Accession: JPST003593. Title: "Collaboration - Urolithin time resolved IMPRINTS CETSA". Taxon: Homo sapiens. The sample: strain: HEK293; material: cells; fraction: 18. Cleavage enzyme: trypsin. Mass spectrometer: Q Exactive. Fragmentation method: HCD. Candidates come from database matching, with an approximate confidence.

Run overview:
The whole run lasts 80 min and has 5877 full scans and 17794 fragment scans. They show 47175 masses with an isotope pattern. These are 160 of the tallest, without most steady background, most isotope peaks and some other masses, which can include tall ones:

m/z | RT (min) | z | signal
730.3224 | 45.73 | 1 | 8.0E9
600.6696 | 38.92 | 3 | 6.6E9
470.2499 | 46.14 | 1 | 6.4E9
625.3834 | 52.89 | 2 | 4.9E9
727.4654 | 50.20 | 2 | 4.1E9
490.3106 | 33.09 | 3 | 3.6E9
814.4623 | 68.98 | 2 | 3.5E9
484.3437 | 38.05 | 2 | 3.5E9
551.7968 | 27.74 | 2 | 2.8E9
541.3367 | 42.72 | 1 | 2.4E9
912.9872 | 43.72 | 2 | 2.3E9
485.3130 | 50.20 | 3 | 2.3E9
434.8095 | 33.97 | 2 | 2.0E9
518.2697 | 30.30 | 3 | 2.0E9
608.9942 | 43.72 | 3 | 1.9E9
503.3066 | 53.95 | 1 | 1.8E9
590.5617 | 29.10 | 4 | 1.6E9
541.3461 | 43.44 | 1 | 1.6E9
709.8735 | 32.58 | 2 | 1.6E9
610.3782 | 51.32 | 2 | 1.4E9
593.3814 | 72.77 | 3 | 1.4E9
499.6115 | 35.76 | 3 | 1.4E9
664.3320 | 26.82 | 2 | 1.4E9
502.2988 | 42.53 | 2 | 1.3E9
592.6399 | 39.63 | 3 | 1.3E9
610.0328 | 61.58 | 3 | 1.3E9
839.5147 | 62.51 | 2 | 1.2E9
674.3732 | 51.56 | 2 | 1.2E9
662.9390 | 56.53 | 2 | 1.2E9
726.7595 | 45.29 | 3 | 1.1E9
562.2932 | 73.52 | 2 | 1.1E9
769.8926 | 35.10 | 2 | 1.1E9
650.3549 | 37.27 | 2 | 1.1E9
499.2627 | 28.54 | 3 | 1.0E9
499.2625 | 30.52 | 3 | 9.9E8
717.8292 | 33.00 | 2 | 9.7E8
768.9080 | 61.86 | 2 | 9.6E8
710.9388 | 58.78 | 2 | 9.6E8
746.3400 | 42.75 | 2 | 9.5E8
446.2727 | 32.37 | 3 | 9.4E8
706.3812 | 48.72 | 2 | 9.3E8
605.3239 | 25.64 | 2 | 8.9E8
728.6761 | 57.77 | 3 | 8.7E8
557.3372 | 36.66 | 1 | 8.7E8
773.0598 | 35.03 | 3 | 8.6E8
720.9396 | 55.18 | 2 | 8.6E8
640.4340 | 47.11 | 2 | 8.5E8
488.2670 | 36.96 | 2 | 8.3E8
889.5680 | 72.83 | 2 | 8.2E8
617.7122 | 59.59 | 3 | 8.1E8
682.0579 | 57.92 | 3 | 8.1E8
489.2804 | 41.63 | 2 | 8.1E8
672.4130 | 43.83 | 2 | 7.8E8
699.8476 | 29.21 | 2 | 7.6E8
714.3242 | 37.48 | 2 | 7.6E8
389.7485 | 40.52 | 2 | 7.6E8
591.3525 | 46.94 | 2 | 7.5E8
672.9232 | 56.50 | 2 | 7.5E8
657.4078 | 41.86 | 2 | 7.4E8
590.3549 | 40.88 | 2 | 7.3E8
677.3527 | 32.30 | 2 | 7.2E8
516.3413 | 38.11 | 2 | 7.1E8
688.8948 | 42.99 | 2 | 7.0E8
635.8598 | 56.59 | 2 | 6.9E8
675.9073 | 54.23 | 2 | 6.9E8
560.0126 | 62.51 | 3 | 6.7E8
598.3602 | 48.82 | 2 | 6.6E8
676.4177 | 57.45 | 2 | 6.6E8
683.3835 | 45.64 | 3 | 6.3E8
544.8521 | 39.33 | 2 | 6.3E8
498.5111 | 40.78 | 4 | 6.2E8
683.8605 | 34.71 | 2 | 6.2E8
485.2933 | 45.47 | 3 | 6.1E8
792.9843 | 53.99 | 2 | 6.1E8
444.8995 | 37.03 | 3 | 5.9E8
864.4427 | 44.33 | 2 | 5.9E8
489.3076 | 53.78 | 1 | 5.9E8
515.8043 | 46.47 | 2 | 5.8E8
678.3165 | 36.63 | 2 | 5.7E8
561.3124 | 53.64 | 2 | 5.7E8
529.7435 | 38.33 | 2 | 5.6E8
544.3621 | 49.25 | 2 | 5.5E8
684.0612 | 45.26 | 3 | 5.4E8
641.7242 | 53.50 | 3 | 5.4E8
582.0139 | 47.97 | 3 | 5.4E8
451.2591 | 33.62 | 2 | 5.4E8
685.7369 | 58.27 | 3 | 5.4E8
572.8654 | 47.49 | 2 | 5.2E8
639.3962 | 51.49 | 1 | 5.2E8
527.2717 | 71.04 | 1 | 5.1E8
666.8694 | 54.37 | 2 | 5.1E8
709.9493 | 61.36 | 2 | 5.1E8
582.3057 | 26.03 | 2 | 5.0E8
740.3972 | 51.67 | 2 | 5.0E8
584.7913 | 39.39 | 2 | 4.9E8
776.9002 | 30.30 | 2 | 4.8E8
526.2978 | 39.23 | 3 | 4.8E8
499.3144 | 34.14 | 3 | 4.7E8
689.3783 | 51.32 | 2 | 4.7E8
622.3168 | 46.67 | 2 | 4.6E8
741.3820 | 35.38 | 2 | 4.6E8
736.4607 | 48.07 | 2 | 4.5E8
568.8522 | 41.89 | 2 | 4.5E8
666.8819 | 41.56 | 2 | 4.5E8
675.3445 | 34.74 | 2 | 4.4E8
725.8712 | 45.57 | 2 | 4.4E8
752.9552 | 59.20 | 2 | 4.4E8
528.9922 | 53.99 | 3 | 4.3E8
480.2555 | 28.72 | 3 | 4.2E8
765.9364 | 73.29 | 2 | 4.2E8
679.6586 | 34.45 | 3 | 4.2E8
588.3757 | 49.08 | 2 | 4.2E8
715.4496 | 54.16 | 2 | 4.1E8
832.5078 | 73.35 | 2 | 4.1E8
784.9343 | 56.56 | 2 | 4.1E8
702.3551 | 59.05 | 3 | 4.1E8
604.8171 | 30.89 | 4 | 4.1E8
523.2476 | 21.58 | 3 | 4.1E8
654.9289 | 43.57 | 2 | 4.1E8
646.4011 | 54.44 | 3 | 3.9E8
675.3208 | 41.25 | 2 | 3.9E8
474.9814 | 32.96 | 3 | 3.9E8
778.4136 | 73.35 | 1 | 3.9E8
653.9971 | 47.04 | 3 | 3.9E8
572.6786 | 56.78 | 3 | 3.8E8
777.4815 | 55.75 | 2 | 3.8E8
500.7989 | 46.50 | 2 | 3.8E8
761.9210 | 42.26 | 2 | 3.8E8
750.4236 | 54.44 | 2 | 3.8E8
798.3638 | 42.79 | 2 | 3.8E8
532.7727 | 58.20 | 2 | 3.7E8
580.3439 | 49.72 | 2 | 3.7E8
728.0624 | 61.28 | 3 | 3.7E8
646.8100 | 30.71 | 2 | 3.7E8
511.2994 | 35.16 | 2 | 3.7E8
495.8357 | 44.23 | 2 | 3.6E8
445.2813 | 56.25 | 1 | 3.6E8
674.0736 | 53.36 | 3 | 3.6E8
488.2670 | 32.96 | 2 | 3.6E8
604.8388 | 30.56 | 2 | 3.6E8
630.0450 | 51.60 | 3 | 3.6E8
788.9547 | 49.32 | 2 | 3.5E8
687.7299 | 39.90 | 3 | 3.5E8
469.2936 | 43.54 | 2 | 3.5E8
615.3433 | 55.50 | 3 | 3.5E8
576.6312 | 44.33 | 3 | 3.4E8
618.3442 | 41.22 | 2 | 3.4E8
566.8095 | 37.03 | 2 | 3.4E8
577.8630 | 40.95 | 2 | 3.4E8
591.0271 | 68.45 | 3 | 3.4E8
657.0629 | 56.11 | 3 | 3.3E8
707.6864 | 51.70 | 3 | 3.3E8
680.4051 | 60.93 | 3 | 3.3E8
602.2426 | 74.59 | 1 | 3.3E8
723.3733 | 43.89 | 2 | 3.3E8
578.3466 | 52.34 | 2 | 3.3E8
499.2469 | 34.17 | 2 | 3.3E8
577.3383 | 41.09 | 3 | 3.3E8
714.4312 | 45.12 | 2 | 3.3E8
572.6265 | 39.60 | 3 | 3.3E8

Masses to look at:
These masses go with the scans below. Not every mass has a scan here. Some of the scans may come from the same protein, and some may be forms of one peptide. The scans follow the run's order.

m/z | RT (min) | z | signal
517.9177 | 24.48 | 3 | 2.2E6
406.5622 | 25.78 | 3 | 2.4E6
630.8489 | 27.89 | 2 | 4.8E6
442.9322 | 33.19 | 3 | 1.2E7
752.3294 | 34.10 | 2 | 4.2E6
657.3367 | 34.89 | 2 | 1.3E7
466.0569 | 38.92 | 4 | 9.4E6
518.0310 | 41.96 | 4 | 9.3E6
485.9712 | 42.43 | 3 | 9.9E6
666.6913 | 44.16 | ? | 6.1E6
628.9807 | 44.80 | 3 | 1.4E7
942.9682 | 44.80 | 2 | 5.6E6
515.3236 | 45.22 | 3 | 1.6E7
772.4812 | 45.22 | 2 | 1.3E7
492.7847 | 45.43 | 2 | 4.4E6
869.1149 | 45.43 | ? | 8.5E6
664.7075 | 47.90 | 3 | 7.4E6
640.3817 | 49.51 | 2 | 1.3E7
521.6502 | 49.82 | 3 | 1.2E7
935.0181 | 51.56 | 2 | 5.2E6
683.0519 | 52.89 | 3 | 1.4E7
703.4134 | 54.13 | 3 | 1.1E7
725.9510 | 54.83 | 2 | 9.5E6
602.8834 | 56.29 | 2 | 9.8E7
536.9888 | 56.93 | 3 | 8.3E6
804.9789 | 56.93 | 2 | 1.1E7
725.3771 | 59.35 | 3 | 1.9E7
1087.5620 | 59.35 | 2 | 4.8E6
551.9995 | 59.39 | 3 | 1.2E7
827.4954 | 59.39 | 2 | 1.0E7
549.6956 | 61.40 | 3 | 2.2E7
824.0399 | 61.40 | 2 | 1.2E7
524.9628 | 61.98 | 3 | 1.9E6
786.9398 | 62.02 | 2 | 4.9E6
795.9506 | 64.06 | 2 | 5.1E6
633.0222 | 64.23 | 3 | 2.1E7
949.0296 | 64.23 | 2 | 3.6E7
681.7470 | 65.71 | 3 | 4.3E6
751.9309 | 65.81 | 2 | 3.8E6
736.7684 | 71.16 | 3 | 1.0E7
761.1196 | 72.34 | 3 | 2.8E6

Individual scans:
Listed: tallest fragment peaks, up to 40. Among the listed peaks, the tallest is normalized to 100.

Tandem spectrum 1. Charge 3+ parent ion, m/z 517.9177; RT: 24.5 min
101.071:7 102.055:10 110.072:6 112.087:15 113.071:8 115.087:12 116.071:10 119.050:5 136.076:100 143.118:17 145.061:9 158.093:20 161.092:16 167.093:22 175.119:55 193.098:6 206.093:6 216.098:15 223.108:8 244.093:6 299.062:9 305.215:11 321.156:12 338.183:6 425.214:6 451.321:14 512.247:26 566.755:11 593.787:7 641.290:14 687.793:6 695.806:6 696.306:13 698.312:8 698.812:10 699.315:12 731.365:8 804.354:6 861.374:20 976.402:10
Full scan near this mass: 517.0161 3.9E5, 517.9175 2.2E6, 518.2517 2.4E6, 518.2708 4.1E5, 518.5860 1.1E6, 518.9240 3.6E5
Annotated peaks: y1 175.119; y2 338.183; y3 425.214; y4 512.247; y5 641.290; y6 804.354; y7 861.374; y8 976.402; y9^2 566.755; y1-17 158.093; y2-17 321.156; b4-17 731.365; immonium E 102.055; immonium R-17 112.087; immonium Y 136.076; tag ion 305.215
Candidates, best first:
1. (tmtpro)-DRDGYESSYR, confident
Protein: E3 ubiquitin-protein ligase Topors (TOPORS, Q9NS56)

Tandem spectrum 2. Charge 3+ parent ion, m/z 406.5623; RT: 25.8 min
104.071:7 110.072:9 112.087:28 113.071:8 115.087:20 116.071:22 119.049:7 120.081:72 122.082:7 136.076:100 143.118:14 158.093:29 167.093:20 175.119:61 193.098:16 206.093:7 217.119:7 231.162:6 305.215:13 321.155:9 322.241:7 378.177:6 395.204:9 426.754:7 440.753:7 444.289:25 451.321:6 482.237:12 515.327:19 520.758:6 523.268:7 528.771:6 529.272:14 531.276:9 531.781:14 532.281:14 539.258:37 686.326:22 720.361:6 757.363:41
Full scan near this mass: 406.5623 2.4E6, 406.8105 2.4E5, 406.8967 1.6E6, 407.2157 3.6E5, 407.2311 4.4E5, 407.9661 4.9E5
Annotated peaks: y1 175.119; y3 395.204; y4 482.237; y5 539.258; y6 686.326; y7 757.363; b1^2 231.162; b6^2 440.753; y1-17 158.093; y2-17 321.155; y3-17 378.177; b2-17 515.327; immonium R-17 112.087; immonium F 120.081; immonium Y 136.076; tag ion 305.215
Candidates, best first:
1. (tmtpro)-RAFGSGYR, confident
Protein: Eukaryotic translation initiation factor 4B (EIF4B, P23588)

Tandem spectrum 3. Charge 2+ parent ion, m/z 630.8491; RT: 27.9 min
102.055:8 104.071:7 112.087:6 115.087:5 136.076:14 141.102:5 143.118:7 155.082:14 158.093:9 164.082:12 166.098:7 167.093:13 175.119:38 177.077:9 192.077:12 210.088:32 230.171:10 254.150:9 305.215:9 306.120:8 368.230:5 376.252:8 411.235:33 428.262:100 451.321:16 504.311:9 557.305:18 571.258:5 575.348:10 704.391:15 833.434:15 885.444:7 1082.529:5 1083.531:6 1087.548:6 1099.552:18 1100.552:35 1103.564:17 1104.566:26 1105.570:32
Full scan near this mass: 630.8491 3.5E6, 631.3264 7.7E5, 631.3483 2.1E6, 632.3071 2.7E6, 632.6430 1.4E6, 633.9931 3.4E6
Annotated peaks: y1 175.119; y4 428.262; y5 557.305; y9 885.444; b1 376.252; b3 504.311; b4 575.348; b5 704.391; b6 833.434; y1-17 158.093; y4-17 411.235; int PG 155.082; int PGV 254.150; immonium E 102.055; immonium R-17 112.087; tag ion 305.215
Candidates, best first:
1. (tmtpro)-AGAAEEPGVR, confident
Protein: Phospholipid transfer protein C2CD2L (C2CD2L, O14523)

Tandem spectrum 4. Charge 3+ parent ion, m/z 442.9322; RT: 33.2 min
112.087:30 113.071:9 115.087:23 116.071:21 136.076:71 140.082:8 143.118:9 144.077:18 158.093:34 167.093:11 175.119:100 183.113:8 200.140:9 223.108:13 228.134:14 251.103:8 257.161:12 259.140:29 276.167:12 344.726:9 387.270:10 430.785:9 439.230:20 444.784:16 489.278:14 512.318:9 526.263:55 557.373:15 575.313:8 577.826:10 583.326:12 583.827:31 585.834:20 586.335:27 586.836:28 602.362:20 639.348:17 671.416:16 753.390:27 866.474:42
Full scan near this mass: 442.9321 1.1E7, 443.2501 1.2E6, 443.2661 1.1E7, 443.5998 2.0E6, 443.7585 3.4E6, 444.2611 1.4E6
Annotated peaks: y1 175.119; y2 276.167; y3 439.230; y4 526.263; y5 639.348; y6 753.390; y7 866.474; b3^2 344.726; b5^2 444.784; y1-17 158.093; y2-17 259.140; b2-17 557.373; b3-17 671.416; int LN-28 200.140; int SY-28 223.108; int LN 228.134; int SY 251.103; immonium R-17 112.087; immonium Y 136.076
Candidates, best first:
1. (tmtpro)-RLNISYTR, confident
Protein: Methylcrotonoyl-CoA carboxylase subunit alpha, mitochondrial (MCCC1, Q96RQ3)

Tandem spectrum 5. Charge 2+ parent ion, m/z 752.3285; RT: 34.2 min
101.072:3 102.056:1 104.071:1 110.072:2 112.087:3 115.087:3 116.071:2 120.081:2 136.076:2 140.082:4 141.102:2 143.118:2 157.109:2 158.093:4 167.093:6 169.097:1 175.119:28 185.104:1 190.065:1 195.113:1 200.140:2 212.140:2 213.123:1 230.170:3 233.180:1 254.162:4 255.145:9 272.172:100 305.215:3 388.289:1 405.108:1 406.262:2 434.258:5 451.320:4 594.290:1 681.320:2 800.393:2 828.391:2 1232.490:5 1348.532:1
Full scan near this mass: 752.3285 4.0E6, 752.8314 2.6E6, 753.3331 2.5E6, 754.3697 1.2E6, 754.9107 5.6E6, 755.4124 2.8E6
Annotated peaks: y1 175.119; y2 272.172; b1 434.258; b2 594.290; b3 681.320; b4 828.391; b7 1232.490; y1-18 157.109; y1-17 158.093; y2-18 254.162; y2-17 255.145; a1 406.262; a4 800.393; int C(cam)ED 405.108; immonium E 102.056; immonium R-17 112.087; immonium F 120.081; tag ion 305.215
Candidates, best first:
1. (tmtpro)-EC(cam)SFC(cam)EDPR, confident
Protein: PHD finger protein 14 (PHF14, O94880)

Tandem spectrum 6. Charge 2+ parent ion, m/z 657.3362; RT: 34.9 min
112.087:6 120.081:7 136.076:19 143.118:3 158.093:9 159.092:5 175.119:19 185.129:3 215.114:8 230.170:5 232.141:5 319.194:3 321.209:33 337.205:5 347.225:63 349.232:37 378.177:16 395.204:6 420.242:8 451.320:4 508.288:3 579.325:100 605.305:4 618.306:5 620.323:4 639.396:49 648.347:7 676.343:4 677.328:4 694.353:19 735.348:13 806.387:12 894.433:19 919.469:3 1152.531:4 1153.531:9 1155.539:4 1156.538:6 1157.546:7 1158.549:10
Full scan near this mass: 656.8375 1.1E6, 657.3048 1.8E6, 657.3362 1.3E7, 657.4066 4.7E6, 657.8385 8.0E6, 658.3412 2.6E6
Annotated peaks: y1 175.119; y2 232.141; y3 395.204; y4 508.288; y5 579.325; y6 694.353; y8 894.433; b1 420.242; b3 620.323; b4 735.348; b5 806.387; b6 919.469; y1-17 158.093; y2-17 215.114; y3-17 378.177; y6-18 676.343; y6-17 677.328; int AI 185.129; immonium R-17 112.087; immonium Y 136.076
Candidates, best first:
1. (tmtpro)-DAEDAIYGR, confident
Protein: Serine/arginine-rich splicing factor 9 (SRSF9, Q13242)

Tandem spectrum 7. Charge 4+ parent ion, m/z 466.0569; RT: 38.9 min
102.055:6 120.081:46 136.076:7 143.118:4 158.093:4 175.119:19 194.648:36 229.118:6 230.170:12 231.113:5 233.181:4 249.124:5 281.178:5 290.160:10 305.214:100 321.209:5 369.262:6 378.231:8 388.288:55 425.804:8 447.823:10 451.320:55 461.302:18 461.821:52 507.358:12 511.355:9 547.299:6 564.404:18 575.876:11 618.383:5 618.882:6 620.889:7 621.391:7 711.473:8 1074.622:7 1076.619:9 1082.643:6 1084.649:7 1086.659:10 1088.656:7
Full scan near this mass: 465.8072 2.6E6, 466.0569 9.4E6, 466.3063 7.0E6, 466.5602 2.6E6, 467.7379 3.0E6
Annotated peaks: none made
Candidates, best first: not identified

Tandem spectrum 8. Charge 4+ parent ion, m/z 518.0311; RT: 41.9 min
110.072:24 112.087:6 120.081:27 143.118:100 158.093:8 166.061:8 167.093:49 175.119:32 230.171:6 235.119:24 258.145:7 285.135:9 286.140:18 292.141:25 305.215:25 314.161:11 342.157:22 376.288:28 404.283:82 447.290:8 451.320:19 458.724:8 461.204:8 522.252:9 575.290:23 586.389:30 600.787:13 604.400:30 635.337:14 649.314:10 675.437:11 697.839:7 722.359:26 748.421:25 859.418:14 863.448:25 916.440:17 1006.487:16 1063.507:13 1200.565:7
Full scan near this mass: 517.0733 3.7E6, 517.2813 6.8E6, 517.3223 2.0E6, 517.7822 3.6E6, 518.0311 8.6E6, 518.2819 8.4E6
Annotated peaks: y1 175.119; y5 575.290; y6 722.359; y7 916.440; y7^2 458.724; y8 1063.507; y9 1200.565; y9^2 600.787; y10^2 649.314; y11^2 697.839; b1 404.283; b3 604.400; b4 675.437; y1-17 158.093; b3-18 586.389; a1 376.288; int PH 235.119; int HF 285.135; int FH(cam)-28 314.161; int FH(cam) 342.157; immonium H 110.072; immonium R-17 112.087; immonium F 120.081; tag ion 305.215
Candidates, best first:
1. (tmtpro)-VLSAPPHFH(cam)FGQTNR, fairly confident
2. (tmtpro)-VLSAPPH(cam)FHFGQTNR, doubtful
Protein: Elongation factor 1-gamma (EEF1G, P26641)

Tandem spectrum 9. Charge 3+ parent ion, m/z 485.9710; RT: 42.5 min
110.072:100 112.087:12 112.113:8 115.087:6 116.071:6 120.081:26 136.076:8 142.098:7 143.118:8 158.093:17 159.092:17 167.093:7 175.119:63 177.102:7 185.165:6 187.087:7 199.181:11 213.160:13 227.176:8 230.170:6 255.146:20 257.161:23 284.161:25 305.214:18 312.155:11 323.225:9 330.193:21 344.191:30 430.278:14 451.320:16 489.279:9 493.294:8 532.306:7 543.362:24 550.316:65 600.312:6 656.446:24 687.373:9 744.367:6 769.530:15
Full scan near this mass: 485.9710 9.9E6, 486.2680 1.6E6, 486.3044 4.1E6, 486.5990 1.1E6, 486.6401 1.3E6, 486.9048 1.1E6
Annotated peaks: y1 175.119; y4 430.278; y5 543.362; y6 656.446; y7 769.530; b2 493.294; b3 550.316; b4 687.373; b4^2 344.191; y1-17 158.093; y2-17 257.161; b3-18 532.306; int LL-28 199.181; int LL 227.176; immonium H 110.072; immonium R-17 112.087; tag ion 305.214
Candidates, best first:
1. (tmtpro)-TSGHLLLGVVR, confident
Protein: Double-strand-break repair protein rad21 homolog (RAD21, O60216) (or a close relative)

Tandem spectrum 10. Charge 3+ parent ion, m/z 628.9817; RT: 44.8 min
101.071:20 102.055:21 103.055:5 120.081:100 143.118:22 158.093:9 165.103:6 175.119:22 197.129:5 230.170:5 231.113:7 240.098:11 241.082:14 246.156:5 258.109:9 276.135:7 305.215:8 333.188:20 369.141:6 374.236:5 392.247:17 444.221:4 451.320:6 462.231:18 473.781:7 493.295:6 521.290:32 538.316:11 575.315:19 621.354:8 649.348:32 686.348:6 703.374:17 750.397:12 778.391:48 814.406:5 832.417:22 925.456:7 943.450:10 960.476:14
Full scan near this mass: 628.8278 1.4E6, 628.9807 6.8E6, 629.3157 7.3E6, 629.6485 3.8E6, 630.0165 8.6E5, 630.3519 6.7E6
Annotated peaks: y1 175.119; y2 246.156; y3 333.188; y4 462.231; y5 575.315; y6 703.374; y7 832.417; y8 960.476; b1 392.247; b2 521.290; b3 649.348; b4 778.391; b5 925.456; y1-17 158.093; y4-18 444.221; y6-17 686.348; y7-18 814.406; y8-17 943.450; a2 493.295; a3 621.354; a4 750.397; int EQ-18 240.098; int EQ 258.109; int FQ 276.135; immonium Q 101.071; immonium E 102.055; immonium F 120.081; tag ion 305.215
Candidates, best first:
1. (tmtpro)-SEQEFQEQLESAR, confident
Protein: Methylcrotonoyl-CoA carboxylase subunit alpha, mitochondrial (MCCC1, Q96RQ3)

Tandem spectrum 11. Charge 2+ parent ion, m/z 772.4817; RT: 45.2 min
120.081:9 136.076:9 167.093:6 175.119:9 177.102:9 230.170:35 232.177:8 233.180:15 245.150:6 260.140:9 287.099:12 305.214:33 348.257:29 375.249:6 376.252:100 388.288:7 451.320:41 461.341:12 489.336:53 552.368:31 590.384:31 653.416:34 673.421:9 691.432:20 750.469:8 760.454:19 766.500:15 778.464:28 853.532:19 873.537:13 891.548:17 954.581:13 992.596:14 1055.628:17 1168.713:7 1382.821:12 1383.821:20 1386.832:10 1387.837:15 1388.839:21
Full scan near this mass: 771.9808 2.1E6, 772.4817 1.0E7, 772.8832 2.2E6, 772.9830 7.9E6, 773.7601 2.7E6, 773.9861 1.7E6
Annotated peaks: y1 451.320; y2 552.368; y3 653.416; y4 766.500; y5 853.532; y6 954.581; y7 1055.628; y8 1168.713; b1 376.252; b2 489.336; b3 590.384; b4 691.432; b5 778.464; b6 891.548; b7 992.596; b4-18 673.421; b5-18 760.454; b6-18 873.537; a1 348.257; a2 461.341; a5 750.469; tag ion 305.214
Candidates, best first:
1. (tmtpro)-AITTSLTTK(tmtpro), confident
Protein: UDP-glucose:glycoprotein glucosyltransferase 1 (UGGT1, Q9NYU2)

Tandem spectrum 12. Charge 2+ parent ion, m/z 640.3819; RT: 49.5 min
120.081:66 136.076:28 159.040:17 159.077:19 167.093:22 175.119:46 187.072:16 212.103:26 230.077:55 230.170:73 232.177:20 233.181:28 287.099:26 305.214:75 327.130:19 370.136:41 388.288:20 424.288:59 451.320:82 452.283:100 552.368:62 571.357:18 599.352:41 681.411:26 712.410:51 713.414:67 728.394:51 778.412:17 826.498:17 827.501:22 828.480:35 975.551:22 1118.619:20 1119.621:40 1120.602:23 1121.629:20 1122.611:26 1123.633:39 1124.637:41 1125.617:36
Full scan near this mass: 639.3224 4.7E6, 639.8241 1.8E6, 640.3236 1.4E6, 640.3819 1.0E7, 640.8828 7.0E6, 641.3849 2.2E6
Annotated peaks: none made
Candidates, best first: no reliable match

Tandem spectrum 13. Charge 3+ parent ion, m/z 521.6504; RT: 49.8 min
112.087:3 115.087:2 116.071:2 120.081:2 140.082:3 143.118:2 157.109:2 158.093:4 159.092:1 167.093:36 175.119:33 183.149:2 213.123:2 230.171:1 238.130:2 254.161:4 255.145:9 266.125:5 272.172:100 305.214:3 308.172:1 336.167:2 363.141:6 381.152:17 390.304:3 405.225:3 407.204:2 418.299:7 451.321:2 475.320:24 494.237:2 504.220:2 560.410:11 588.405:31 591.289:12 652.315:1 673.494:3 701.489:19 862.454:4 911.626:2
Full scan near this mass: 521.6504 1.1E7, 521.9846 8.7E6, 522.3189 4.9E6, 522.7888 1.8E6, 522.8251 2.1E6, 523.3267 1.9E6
Annotated peaks: y1 175.119; y2 272.172; y5 652.315; y7 862.454; b1 418.299; b2 475.320; b3 588.405; b4 701.489; b6 911.626; y1-18 157.109; y1-17 158.093; y2-18 254.161; y2-17 255.145; a1 390.304; a3 560.410; a4 673.494; int H(cam)A-28 238.130; int H(cam)A 266.125; int IH(cam) 308.172; int H(cam)AD 381.152; int PIH(cam) 405.225; int IH(cam)AD 494.237; int PIH(cam)AD 591.289; immonium R-17 112.087; tag ion 305.214
Candidates, best first:
1. (tmtpro)-LGLIPIH(cam)ADPR, leaning
Protein: DNA-directed RNA polymerases I and III subunit RPAC1 (POLR1C, O15160), if the peptide is right

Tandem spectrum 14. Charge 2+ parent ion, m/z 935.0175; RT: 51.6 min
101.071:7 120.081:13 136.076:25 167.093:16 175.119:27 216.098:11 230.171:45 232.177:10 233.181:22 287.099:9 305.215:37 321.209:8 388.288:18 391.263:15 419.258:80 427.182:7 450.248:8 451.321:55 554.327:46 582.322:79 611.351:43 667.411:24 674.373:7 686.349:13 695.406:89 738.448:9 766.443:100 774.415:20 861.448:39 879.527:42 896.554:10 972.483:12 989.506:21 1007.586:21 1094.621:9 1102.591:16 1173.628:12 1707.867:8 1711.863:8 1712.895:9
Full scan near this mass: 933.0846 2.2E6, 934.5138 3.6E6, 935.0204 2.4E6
Annotated peaks: y1 451.321; y2 611.351; y3 774.415; y4 861.448; y5 989.506; y6 1102.591; y7 1173.628; b1 419.258; b2 582.322; b3 695.406; b4 766.443; b5 879.527; b6 1007.586; b7 1094.621; y5-17 972.483; a1 391.263; a2 554.327; a3 667.411; a4 738.448; int QS 216.098; immonium Q 101.071; immonium Y 136.076; tag ion 305.215
Candidates, best first:
1. (tmtpro)-NYLALQSYC(cam)K(tmtpro) selected as M+1, confident
Protein: PHD finger protein 14 (PHF14, O94880)

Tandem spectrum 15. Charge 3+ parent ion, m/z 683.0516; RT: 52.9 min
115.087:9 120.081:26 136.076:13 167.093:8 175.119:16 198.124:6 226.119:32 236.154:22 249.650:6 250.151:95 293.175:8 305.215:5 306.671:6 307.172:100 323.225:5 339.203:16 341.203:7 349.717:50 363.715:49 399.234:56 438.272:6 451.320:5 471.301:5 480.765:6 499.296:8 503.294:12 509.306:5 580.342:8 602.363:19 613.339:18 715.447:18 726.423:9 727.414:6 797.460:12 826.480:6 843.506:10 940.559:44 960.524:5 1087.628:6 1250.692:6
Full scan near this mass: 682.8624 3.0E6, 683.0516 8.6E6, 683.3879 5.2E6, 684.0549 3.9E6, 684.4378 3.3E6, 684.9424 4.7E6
Annotated peaks: y1 175.119; y5 503.294; y6 602.363; y7 715.447; y8 843.506; y9 940.559; y10 1087.628; y11 1250.692; b1 499.296; b1^2 250.151; b2 613.339; b2^2 307.172; b3 726.423; b3^2 363.715; b4 797.460; b4^2 399.234; b5 960.524; b5^2 480.765; y6-17^2 293.175; y7-17^2 349.717; y8-17 826.480; a1 471.301; int PQ-28 198.124; int PQ 226.119; int PQI 339.203; int PQIV 438.272; immonium F 120.081; immonium Y 136.076; tag ion 305.215
Candidates, best first:
1. (tmtpro)-H(cam)NIAYFPQIVSVAAR, fairly confident
Protein: Isochorismatase domain-containing protein 2 (ISOC2, Q96AB3)

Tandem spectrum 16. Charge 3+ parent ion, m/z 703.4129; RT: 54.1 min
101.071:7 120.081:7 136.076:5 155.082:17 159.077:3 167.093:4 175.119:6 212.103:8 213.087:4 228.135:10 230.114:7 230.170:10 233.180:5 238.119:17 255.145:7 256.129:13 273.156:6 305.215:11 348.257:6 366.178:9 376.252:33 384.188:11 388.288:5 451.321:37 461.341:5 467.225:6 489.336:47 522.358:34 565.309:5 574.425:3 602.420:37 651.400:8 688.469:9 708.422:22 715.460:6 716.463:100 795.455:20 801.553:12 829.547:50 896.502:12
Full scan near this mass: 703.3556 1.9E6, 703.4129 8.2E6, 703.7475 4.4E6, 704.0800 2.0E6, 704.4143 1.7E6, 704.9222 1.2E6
Annotated peaks: y1 451.321; y2 522.358; y3 651.400; y4 708.422; y5 795.455; y6 896.502; b1 376.252; b2 489.336; b3 602.420; b4 716.463; b5 829.547; a1 348.257; a2 461.341; a3 574.425; a4 688.469; a5 801.553; int PG 155.082; int GT 159.077; int TQ-18 212.103; int LN 228.135; int TQ 230.114; int PGT-18 238.119; int PGT 256.129; int PGTQ 384.188; immonium Q 101.071; tag ion 305.215
Candidates, best first:
1. (tmtpro)-ALLNLPGTQTSGEAK(tmtpro), confident
Protein: Target of EGR1 protein 1 (TOE1, Q96GM8)

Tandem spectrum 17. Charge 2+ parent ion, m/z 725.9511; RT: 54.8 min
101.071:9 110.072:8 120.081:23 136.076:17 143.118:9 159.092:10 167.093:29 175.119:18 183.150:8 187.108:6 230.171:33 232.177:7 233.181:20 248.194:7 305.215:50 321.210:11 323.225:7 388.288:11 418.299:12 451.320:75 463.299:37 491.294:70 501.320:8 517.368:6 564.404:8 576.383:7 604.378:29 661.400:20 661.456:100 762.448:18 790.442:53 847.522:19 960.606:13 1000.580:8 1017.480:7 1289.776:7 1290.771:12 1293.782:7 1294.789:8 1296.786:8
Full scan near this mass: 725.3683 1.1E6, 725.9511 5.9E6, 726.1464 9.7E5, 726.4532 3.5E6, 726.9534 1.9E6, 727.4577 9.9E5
Annotated peaks: y1 451.320; y2 564.404; y3 661.456; y5 847.522; y6 960.606; b1 491.294; b2 604.378; b3 661.400; b4 790.442; b6 1000.580; a1 463.299; a2 576.383; a4 762.448; immonium W 159.092; tag ion 305.215
Candidates, best first:
1. (tmtpro)-WLGEPIK(tmtpro), confident
Protein: Protein arginine N-methyltransferase 5 (PRMT5, O14744)

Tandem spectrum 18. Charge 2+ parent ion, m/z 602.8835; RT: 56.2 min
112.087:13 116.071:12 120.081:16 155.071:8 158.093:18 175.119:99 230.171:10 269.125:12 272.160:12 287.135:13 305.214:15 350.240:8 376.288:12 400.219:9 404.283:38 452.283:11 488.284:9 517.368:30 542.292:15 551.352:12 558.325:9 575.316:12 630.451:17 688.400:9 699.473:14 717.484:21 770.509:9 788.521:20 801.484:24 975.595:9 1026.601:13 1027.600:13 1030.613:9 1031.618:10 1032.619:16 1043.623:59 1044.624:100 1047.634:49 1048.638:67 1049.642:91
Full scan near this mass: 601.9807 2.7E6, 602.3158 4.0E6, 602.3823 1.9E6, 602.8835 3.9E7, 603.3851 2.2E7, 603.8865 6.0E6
Annotated peaks: y1 175.119; y4 488.284; y5 575.316; y6 688.400; y7 801.484; b1 404.283; b2 517.368; b3 630.451; b4 717.484; b5 788.521; y1-17 158.093; y2-17 287.135; y3-17 400.219; b4-18 699.473; b5-18 770.509; a1 376.288; int LSA 272.160; immonium R-17 112.087; tag ion 305.214
Candidates, best first:
1. (tmtpro)-VLLSALER, confident
Protein: C-1-tetrahydrofolate synthase, cytoplasmic (MTHFD1, P11586)

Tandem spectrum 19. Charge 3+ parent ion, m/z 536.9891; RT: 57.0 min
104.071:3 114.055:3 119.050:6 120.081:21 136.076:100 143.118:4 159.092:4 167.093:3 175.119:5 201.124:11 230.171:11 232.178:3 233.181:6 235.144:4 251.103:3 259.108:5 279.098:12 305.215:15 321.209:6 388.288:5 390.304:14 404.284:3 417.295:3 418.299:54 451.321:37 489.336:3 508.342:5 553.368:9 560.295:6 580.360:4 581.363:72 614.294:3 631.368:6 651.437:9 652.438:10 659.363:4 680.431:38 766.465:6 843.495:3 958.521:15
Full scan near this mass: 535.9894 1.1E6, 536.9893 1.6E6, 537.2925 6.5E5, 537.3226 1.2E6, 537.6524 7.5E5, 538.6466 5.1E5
Annotated peaks: y1 451.321; y3 651.437; y4 766.465; b1 418.299; b2 581.363; b3 680.431; b4 843.495; b5 958.521; a1 390.304; a2 553.368; a3 652.438; int LS 201.124; int YD-28 251.103; int YD 279.098; immonium Y 136.076; tag ion 305.215
Candidates, best first:
1. (tmtpro)-LYVYDLSK(tmtpro), confident
Protein: Desumoylating isopeptidase 1 (DESI1, Q6ICB0)

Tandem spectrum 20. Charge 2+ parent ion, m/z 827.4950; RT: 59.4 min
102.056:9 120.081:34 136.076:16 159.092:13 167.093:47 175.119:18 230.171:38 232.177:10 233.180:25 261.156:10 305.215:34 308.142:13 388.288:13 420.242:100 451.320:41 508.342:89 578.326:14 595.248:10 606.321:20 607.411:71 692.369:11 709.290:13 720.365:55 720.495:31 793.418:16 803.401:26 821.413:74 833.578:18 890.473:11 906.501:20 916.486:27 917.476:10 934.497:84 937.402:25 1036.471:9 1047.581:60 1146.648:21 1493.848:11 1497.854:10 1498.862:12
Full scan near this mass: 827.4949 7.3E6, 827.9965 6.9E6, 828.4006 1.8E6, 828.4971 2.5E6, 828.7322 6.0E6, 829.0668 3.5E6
Annotated peaks: y1 451.320; y2 508.342; y3 607.411; y4 720.495; y5 833.578; b1 420.242; b2 606.321; b3 720.365; b4 821.413; b5 934.497; b6 1047.581; b7 1146.648; b4-18 803.401; b5-18 916.486; b5-17 917.476; a2 578.326; a3 692.369; a4 793.418; a5 906.501; immonium W 159.092; tag ion 305.215
Candidates, best first:
1. (tmtpro)-DWNTLIVGK(tmtpro), confident
Protein: Protein arginine N-methyltransferase 5 (PRMT5, O14744)

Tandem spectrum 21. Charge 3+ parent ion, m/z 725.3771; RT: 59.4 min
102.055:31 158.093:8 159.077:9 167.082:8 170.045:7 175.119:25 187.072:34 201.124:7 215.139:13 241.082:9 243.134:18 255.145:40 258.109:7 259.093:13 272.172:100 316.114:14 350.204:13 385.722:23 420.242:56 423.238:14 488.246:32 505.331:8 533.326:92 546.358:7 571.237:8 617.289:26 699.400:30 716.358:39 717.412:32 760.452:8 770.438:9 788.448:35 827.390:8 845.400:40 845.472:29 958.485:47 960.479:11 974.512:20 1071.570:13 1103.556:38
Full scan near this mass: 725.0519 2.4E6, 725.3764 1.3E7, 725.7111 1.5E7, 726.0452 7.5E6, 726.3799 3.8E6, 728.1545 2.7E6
Annotated peaks: y1 175.119; y2 272.172; y4 488.246; y5 617.289; y6 716.358; y7 845.400; y8 958.485; y9 1071.570; b1 420.242; b2 533.326; b4 717.412; b5 788.448; b6 845.472; b7 974.512; b8 1103.556; y1-17 158.093; y2-17 255.145; y7-18 827.390; b4-18 699.400; b5-18 770.438; a2 505.331; a5 760.452; int SA 159.077; int GE 187.072; int EI-28 215.139; int EE-18 241.082; int EI 243.134; int AGE 258.109; int EE 259.093; int GEE 316.114; int PSAGEE 571.237; immonium E 102.055
Candidates, best first:
1. (tmtpro)-DLPSAGEEILEVESEPR, confident
Protein: Translation initiation factor IF-2, mitochondrial (MTIF2, P46199)

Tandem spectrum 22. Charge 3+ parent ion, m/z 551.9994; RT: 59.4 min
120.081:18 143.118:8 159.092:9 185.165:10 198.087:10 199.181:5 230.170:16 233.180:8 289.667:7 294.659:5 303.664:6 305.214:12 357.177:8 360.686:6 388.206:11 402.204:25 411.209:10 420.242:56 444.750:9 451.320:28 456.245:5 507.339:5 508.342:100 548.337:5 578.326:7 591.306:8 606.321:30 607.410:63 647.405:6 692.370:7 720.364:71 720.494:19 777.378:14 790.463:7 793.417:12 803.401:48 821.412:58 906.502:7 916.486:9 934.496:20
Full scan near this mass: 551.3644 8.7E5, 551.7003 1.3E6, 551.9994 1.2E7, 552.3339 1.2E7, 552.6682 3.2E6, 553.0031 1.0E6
Same neutral mass as scan 20, in a different charge state and at about the same time. Shared peaks include scan 20's b2, b3, b4, b5, y1, y2, y3 and y4.
Annotated peaks: y1 451.320; y2 508.342; y3 607.410; y4 720.494; b1 420.242; b2 606.321; b3 720.364; b4 821.412; b5 934.496; b4-18 803.401; b5-18 916.486; a2 578.326; a3 692.370; a4 793.417; a5 906.502; immonium W 159.092; tag ion 305.214
Candidates, best first:
1. (tmtpro)-DWNTLIVGK(tmtpro), confident
Protein: Protein arginine N-methyltransferase 5 (PRMT5, O14744)

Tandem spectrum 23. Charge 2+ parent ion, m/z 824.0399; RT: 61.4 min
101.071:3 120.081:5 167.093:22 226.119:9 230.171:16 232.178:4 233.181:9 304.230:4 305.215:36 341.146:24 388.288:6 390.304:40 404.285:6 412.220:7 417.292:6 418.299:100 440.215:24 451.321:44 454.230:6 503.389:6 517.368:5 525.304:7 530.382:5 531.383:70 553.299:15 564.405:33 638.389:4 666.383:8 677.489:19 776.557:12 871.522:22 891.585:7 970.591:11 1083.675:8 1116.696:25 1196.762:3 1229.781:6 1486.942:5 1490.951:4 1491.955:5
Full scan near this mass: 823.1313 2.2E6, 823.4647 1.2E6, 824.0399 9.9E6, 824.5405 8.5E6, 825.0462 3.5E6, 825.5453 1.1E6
Annotated peaks: y1 451.321; y2 564.405; y3 677.489; y4 776.557; y5 891.585; y7 1116.696; y8 1229.781; b1 418.299; b2 531.383; b5 871.522; b6 970.591; b7 1083.675; b8 1196.762; a1 390.304; a2 503.389; int PQ 226.119; int PQD 341.146; int PQDV 440.215; int LPQD 454.230; int PQDVI 553.299; int PQDVIL 666.383; immonium Q 101.071; tag ion 305.215
Candidates, best first:
1. (tmtpro)-ILPQDVILK(tmtpro), confident
Protein: Probable ATP-dependent RNA helicase DDX27 (DDX27, Q96GQ7)

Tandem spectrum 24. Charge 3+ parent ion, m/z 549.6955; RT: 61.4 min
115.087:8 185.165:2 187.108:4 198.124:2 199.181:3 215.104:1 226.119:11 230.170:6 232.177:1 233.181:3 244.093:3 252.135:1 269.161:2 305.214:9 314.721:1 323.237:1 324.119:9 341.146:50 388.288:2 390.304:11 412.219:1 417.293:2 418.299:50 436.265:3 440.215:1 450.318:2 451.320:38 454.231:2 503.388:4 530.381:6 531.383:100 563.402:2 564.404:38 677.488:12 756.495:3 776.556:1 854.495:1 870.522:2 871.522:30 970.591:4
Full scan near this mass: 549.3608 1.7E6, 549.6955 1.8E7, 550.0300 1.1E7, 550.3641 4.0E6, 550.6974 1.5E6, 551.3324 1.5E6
Same neutral mass as scan 23, in a different charge state and at about the same time. Recurring here: scan 23's b1, b2, b5, b6, y1, y2, y3 and y4.
Annotated peaks: y1 451.320; y2 564.404; y3 677.488; y4 776.556; b1 418.299; b2 531.383; b4 756.495; b5 871.522; b6 970.591; b5-17 854.495; a1 390.304; a2 503.388; int DV-28 187.108; int PQ-28 198.124; int DV 215.104; int PQ 226.119; int QD 244.093; int PQD 341.146; int PQDV 440.215; int LPQD 454.231; tag ion 305.214
Candidates, best first:
1. (tmtpro)-ILPQDVILK(tmtpro), confident
Protein: Probable ATP-dependent RNA helicase DDX27 (DDX27, Q96GQ7)

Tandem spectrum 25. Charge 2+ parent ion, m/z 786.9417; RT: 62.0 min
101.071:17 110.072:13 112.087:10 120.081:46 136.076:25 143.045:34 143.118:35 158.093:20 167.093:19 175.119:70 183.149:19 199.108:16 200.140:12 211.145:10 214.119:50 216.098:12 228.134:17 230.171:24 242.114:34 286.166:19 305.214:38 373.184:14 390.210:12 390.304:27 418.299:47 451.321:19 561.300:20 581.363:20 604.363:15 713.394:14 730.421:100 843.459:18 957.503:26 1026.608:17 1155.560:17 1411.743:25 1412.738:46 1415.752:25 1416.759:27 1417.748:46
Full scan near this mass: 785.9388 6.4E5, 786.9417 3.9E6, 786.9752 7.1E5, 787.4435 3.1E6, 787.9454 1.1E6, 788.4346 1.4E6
Annotated peaks: y1 175.119; y3 390.210; y6 730.421; b1 418.299; b2 581.363; b4 843.459; b5 957.503; y1-17 158.093; y3-17 373.184; y6-17 713.394; a1 390.304; int NL-28 200.140; int SQ 216.098; int NL 228.134; immonium Q 101.071; immonium R-17 112.087; immonium F 120.081; immonium Y 136.076; tag ion 305.214
Candidates, best first:
1. (tmtpro)-LYFDNLLSQR, confident
Protein: Structural maintenance of chromosomes protein 6 (SMC6, Q96SB8)

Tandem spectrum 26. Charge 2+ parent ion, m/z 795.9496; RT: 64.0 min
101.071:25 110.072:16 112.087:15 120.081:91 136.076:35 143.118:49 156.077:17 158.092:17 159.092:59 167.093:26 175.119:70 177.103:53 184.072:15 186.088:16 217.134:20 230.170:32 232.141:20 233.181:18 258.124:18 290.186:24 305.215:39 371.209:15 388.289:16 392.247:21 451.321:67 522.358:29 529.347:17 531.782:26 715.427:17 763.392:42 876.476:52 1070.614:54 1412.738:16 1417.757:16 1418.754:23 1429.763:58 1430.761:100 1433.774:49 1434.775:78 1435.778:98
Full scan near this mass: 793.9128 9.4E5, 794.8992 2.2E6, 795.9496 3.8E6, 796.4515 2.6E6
Annotated peaks: y1 175.119; y2 232.141; y5 529.347; y6 715.427; y10 1070.614; b1 392.247; b5 763.392; b6 876.476; y1-17 158.092; int IWA 371.209; immonium Q 101.071; immonium R-17 112.087; immonium W 159.092; tag ion 305.215
Candidates, best first:
1. (tmtpro)-SEGQGIWALLGR, confident
Protein: PHD finger protein 14 (PHF14, O94880)

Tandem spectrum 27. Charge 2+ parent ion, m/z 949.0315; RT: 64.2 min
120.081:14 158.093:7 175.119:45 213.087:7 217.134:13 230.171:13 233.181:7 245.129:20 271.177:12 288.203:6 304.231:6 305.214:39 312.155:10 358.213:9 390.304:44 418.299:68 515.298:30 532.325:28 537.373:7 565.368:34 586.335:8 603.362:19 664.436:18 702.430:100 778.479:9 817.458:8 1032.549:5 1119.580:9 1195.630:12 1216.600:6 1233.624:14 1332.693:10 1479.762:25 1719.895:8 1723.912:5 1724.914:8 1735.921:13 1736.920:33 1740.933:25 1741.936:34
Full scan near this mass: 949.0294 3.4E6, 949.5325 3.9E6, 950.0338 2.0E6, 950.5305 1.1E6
Annotated peaks: y1 175.119; y2 288.203; y4 532.325; y5 603.362; y6 702.430; y7 817.458; y9 1032.549; y10 1119.580; y11 1233.624; y12 1332.693; y13 1479.762; b1 418.299; b2 565.368; b3 664.436; b4 778.479; b8 1195.630; y1-17 158.093; y2-17 271.177; y4-17 515.298; y5-17 586.335; y11-17 1216.600; a1 390.304; a2 537.373; int PF-28 217.134; int PF 245.129; int PFL 358.213; immonium F 120.081; tag ion 305.214
Candidates, best first:
1. (tmtpro)-IFVNSNTDVAPFLR, confident
Protein: Probable ATP-dependent RNA helicase DDX27 (DDX27, Q96GQ7)

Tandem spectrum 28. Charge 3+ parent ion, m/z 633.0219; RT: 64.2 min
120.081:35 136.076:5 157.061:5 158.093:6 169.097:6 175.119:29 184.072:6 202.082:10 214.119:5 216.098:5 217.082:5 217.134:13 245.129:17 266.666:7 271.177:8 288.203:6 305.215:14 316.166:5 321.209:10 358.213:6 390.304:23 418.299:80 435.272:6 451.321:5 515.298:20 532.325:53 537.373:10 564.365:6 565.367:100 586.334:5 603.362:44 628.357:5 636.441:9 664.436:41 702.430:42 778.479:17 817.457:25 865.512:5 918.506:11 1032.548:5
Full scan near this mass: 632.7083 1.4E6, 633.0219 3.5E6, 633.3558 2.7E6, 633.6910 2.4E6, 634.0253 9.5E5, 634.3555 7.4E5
Same neutral mass as scan 27, at another charge and at about the same time. Shared peaks include scan 27's b4, y1, y2, y4, y5, y6, y7 and y9.
Annotated peaks: y1 175.119; y2 288.203; y3 435.272; y4 532.325; y4^2 266.666; y5 603.362; y6 702.430; y7 817.457; y8 918.506; y9 1032.548; b1 418.299; b2 565.367; b3 664.436; b4 778.479; b5 865.512; y1-17 158.093; y2-17 271.177; y4-17 515.298; y5-17 586.334; a1 390.304; a2 537.373; a3 636.441; int AP 169.097; int NS-18 184.072; int NS 202.082; int VN 214.119; int NT 216.098; int TD 217.082; int PF-28 217.134; int PF 245.129; int APF 316.166; int PFL 358.213; immonium F 120.081; tag ion 305.215
Candidates, best first:
1. (tmtpro)-IFVNSNTDVAPFLR, confident
Protein: Probable ATP-dependent RNA helicase DDX27 (DDX27, Q96GQ7)

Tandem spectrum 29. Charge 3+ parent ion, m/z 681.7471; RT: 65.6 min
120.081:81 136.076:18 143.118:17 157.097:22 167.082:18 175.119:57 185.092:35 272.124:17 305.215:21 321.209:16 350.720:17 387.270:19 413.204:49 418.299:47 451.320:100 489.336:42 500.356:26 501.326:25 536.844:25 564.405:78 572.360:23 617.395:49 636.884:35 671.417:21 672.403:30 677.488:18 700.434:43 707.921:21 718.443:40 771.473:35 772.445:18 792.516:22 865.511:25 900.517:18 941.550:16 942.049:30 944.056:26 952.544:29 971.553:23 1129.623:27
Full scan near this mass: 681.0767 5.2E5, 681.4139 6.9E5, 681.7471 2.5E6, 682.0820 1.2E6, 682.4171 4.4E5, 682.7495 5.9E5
Annotated peaks: y1 175.119; y4 500.356; y6 700.434; y6^2 350.720; y7 771.473; y8 900.517; y9 971.553; y11 1129.623; b6^2 501.326; b7^2 536.844; b8^2 572.360; b9^2 636.884; b10^2 672.403; b11^2 707.921; b12^2 772.445; b3-17 671.417; int AAE 272.124; tag ion 305.215
Candidates, best first:
1. (tmtpro)-RQVLLSAAEAAEVILR, confident
Protein: T-complex protein 1 subunit beta (CCT2, P78371)

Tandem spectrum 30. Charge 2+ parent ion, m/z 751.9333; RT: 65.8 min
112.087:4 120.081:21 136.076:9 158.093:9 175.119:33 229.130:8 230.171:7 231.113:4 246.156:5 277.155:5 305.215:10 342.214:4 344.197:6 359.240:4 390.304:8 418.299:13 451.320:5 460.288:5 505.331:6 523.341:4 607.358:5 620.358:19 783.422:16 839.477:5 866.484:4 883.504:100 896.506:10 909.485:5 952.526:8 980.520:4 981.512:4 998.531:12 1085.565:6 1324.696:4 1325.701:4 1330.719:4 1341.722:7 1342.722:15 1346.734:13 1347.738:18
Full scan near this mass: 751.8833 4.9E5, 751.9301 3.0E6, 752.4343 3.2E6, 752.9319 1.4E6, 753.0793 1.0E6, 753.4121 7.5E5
Annotated peaks: y1 175.119; y2 246.156; y3 359.240; y4 460.288; y5 607.358; y7 883.504; y8 998.531; y9 1085.565; b1 418.299; b2 505.331; b3 620.358; b4 783.422; b5 896.506; y1-17 158.093; y2-17 229.130; y3-17 342.214; y7-17 866.484; y8-18 980.520; y8-17 981.512; a1 390.304; int YL 277.155; immonium R-17 112.087; immonium F 120.081; immonium Y 136.076; tag ion 305.215
Candidates, best first:
1. (tmtpro)-LSDYLFTLAR, confident
Protein: Corrinoid adenosyltransferase MMAB (MMAB, Q96EY8)

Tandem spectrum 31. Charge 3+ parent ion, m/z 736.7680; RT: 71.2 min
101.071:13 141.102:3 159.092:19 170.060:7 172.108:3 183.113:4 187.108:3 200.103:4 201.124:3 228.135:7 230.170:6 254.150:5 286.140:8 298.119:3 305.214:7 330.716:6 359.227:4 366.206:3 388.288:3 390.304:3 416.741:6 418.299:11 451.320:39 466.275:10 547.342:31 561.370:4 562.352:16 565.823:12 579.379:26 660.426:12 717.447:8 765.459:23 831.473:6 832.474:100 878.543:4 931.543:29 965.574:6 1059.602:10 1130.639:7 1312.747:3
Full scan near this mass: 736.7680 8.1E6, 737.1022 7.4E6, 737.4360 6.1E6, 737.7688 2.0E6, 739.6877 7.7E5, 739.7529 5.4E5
Annotated peaks: y1 451.320; y2 579.379; y3 765.459; y4 878.543; y5 965.574; b1 418.299; b2 547.342; b3 660.426; b4 717.447; b5 832.474; b6 931.543; b7 1059.602; b8 1130.639; y2-18 561.370; y2-17 562.352; b10-18 1312.747; a1 390.304; int QA-28 172.108; int LS-18 183.113; int QA 200.103; int LS 201.124; int VQ 228.135; int LGD 286.140; immonium Q 101.071; immonium W 159.092; tag ion 305.214
Candidates, best first:
1. (tmtpro)-LELGDVQALSLWQK(tmtpro), confident
Protein: Probable arginine--tRNA ligase, mitochondrial (RARS2, Q5T160)

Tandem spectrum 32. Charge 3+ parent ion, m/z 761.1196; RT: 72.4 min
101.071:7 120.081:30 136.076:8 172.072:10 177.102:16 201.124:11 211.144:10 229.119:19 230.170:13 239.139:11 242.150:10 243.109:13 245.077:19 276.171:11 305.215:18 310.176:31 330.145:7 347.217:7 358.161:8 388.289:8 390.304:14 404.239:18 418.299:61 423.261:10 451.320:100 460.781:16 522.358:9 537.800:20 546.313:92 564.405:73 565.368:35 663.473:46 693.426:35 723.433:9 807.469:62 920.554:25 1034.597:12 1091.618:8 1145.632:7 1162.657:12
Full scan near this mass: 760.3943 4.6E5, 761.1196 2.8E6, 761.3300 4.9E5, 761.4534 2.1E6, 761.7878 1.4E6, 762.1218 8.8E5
Annotated peaks: y1 451.320; y2 564.405; y3 663.473; b1 418.299; b2 565.368; b3 693.426; b4 807.469; b5 920.554; b6 1034.597; b7 1091.618; b8 1162.657; b8-17 1145.632; a1 390.304; int NG 172.072; int LD-28 201.124; int LD 229.119; int GAL 242.150; int QN 243.109; int DE 245.077; int LDE 358.161; immonium Q 101.071; immonium F 120.081; tag ion 305.215
Candidates, best first:
1. (tmtpro)-IFQNLNGALDEVVLK(tmtpro), confident
Protein: Multifunctional procollagen lysine hydroxylase and glycosyltransferase LH3 (PLOD3, O60568)

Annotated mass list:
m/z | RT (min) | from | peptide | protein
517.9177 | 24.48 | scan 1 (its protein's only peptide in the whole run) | (tmtpro)-DRDGYESSYR | TOPORS (rests on one peptide)
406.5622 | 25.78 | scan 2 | (tmtpro)-RAFGSGYR | EIF4B
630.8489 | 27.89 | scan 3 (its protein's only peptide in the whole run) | (tmtpro)-AGAAEEPGVR | C2CD2L (rests on one peptide)
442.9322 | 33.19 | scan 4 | (tmtpro)-RLNISYTR | MCCC1
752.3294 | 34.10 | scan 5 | (tmtpro)-EC(cam)SFC(cam)EDPR | PHF14
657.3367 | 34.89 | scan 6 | (tmtpro)-DAEDAIYGR | SRSF9
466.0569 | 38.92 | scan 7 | no label | -
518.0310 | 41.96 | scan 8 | (tmtpro)-VLSAPPHFH(cam)FGQTNR (site uncertain) | EEF1G
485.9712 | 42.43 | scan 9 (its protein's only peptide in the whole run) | (tmtpro)-TSGHLLLGVVR | RAD21 (or a close relative) (rests on one peptide)
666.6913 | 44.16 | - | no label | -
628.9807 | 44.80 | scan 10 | (tmtpro)-SEQEFQEQLESAR | MCCC1
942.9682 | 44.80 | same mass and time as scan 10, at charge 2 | (tmtpro)-SEQEFQEQLESAR | MCCC1
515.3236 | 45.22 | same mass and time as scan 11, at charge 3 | (tmtpro)-AITTSLTTK(tmtpro) | UGGT1
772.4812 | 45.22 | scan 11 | (tmtpro)-AITTSLTTK(tmtpro) | UGGT1
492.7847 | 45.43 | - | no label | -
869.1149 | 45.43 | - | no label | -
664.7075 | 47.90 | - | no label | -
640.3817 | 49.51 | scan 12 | no label | -
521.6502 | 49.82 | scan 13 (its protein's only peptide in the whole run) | (tmtpro)-LGLIPIH(cam)ADPR (uncertain) | POLR1C, if the peptide is right (rests on one peptide)
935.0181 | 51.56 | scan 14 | (tmtpro)-NYLALQSYC(cam)K(tmtpro) selected as M+1 | PHF14
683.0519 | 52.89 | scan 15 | (tmtpro)-H(cam)NIAYFPQIVSVAAR | ISOC2
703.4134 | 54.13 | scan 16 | (tmtpro)-ALLNLPGTQTSGEAK(tmtpro) | TOE1
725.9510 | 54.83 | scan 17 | (tmtpro)-WLGEPIK(tmtpro) | PRMT5
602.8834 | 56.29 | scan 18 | (tmtpro)-VLLSALER | MTHFD1
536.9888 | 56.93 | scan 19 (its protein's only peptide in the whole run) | (tmtpro)-LYVYDLSK(tmtpro) | DESI1 (rests on one peptide)
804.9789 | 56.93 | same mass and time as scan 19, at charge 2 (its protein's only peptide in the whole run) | (tmtpro)-LYVYDLSK(tmtpro) | DESI1 (rests on one peptide)
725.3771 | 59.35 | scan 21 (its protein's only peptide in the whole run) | (tmtpro)-DLPSAGEEILEVESEPR | MTIF2 (rests on one peptide)
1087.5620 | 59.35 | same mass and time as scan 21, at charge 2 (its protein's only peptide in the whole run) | (tmtpro)-DLPSAGEEILEVESEPR | MTIF2 (rests on one peptide)
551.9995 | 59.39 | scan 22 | (tmtpro)-DWNTLIVGK(tmtpro) | PRMT5
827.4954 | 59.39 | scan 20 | (tmtpro)-DWNTLIVGK(tmtpro) | PRMT5
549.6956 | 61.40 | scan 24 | (tmtpro)-ILPQDVILK(tmtpro) | DDX27
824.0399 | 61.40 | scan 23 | (tmtpro)-ILPQDVILK(tmtpro) | DDX27
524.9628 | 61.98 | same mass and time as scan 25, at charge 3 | (tmtpro)-LYFDNLLSQR | SMC6
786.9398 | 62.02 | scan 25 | (tmtpro)-LYFDNLLSQR | SMC6
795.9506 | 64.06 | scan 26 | (tmtpro)-SEGQGIWALLGR | PHF14
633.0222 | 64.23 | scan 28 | (tmtpro)-IFVNSNTDVAPFLR | DDX27
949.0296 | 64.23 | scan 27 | (tmtpro)-IFVNSNTDVAPFLR | DDX27
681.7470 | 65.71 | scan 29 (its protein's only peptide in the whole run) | (tmtpro)-RQVLLSAAEAAEVILR | CCT2 (rests on one peptide)
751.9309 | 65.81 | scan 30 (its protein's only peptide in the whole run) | (tmtpro)-LSDYLFTLAR | MMAB (rests on one peptide)
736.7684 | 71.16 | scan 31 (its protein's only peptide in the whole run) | (tmtpro)-LELGDVQALSLWQK(tmtpro) | RARS2 (rests on one peptide)
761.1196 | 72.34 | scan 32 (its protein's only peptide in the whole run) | (tmtpro)-IFQNLNGALDEVVLK(tmtpro) | PLOD3 (rests on one peptide)

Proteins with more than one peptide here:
- Scans 4 and 10: 2 peptides of Methylcrotonoyl-CoA carboxylase subunit alpha, mitochondrial (MCCC1, Q96RQ3). These scans cover residues 220-232 and 544-551 of its 725 residues.
- Scans 5, 14 and 26: 3 peptides of PHD finger protein 14 (PHF14, O94880). These scans cover residues 440-448, 510-519 and 677-688 of its 948 residues.
- Scans 17, 20 and 22: 2 peptides of Protein arginine N-methyltransferase 5 (PRMT5, O14744). These scans cover residues 77-85 and 221-227 of its 637 residues.
- Scans 23, 24, 27 and 28: 2 peptides of Probable ATP-dependent RNA helicase DDX27 (DDX27, Q96GQ7). These scans cover residues 392-405 and 559-567 of its 765 residues.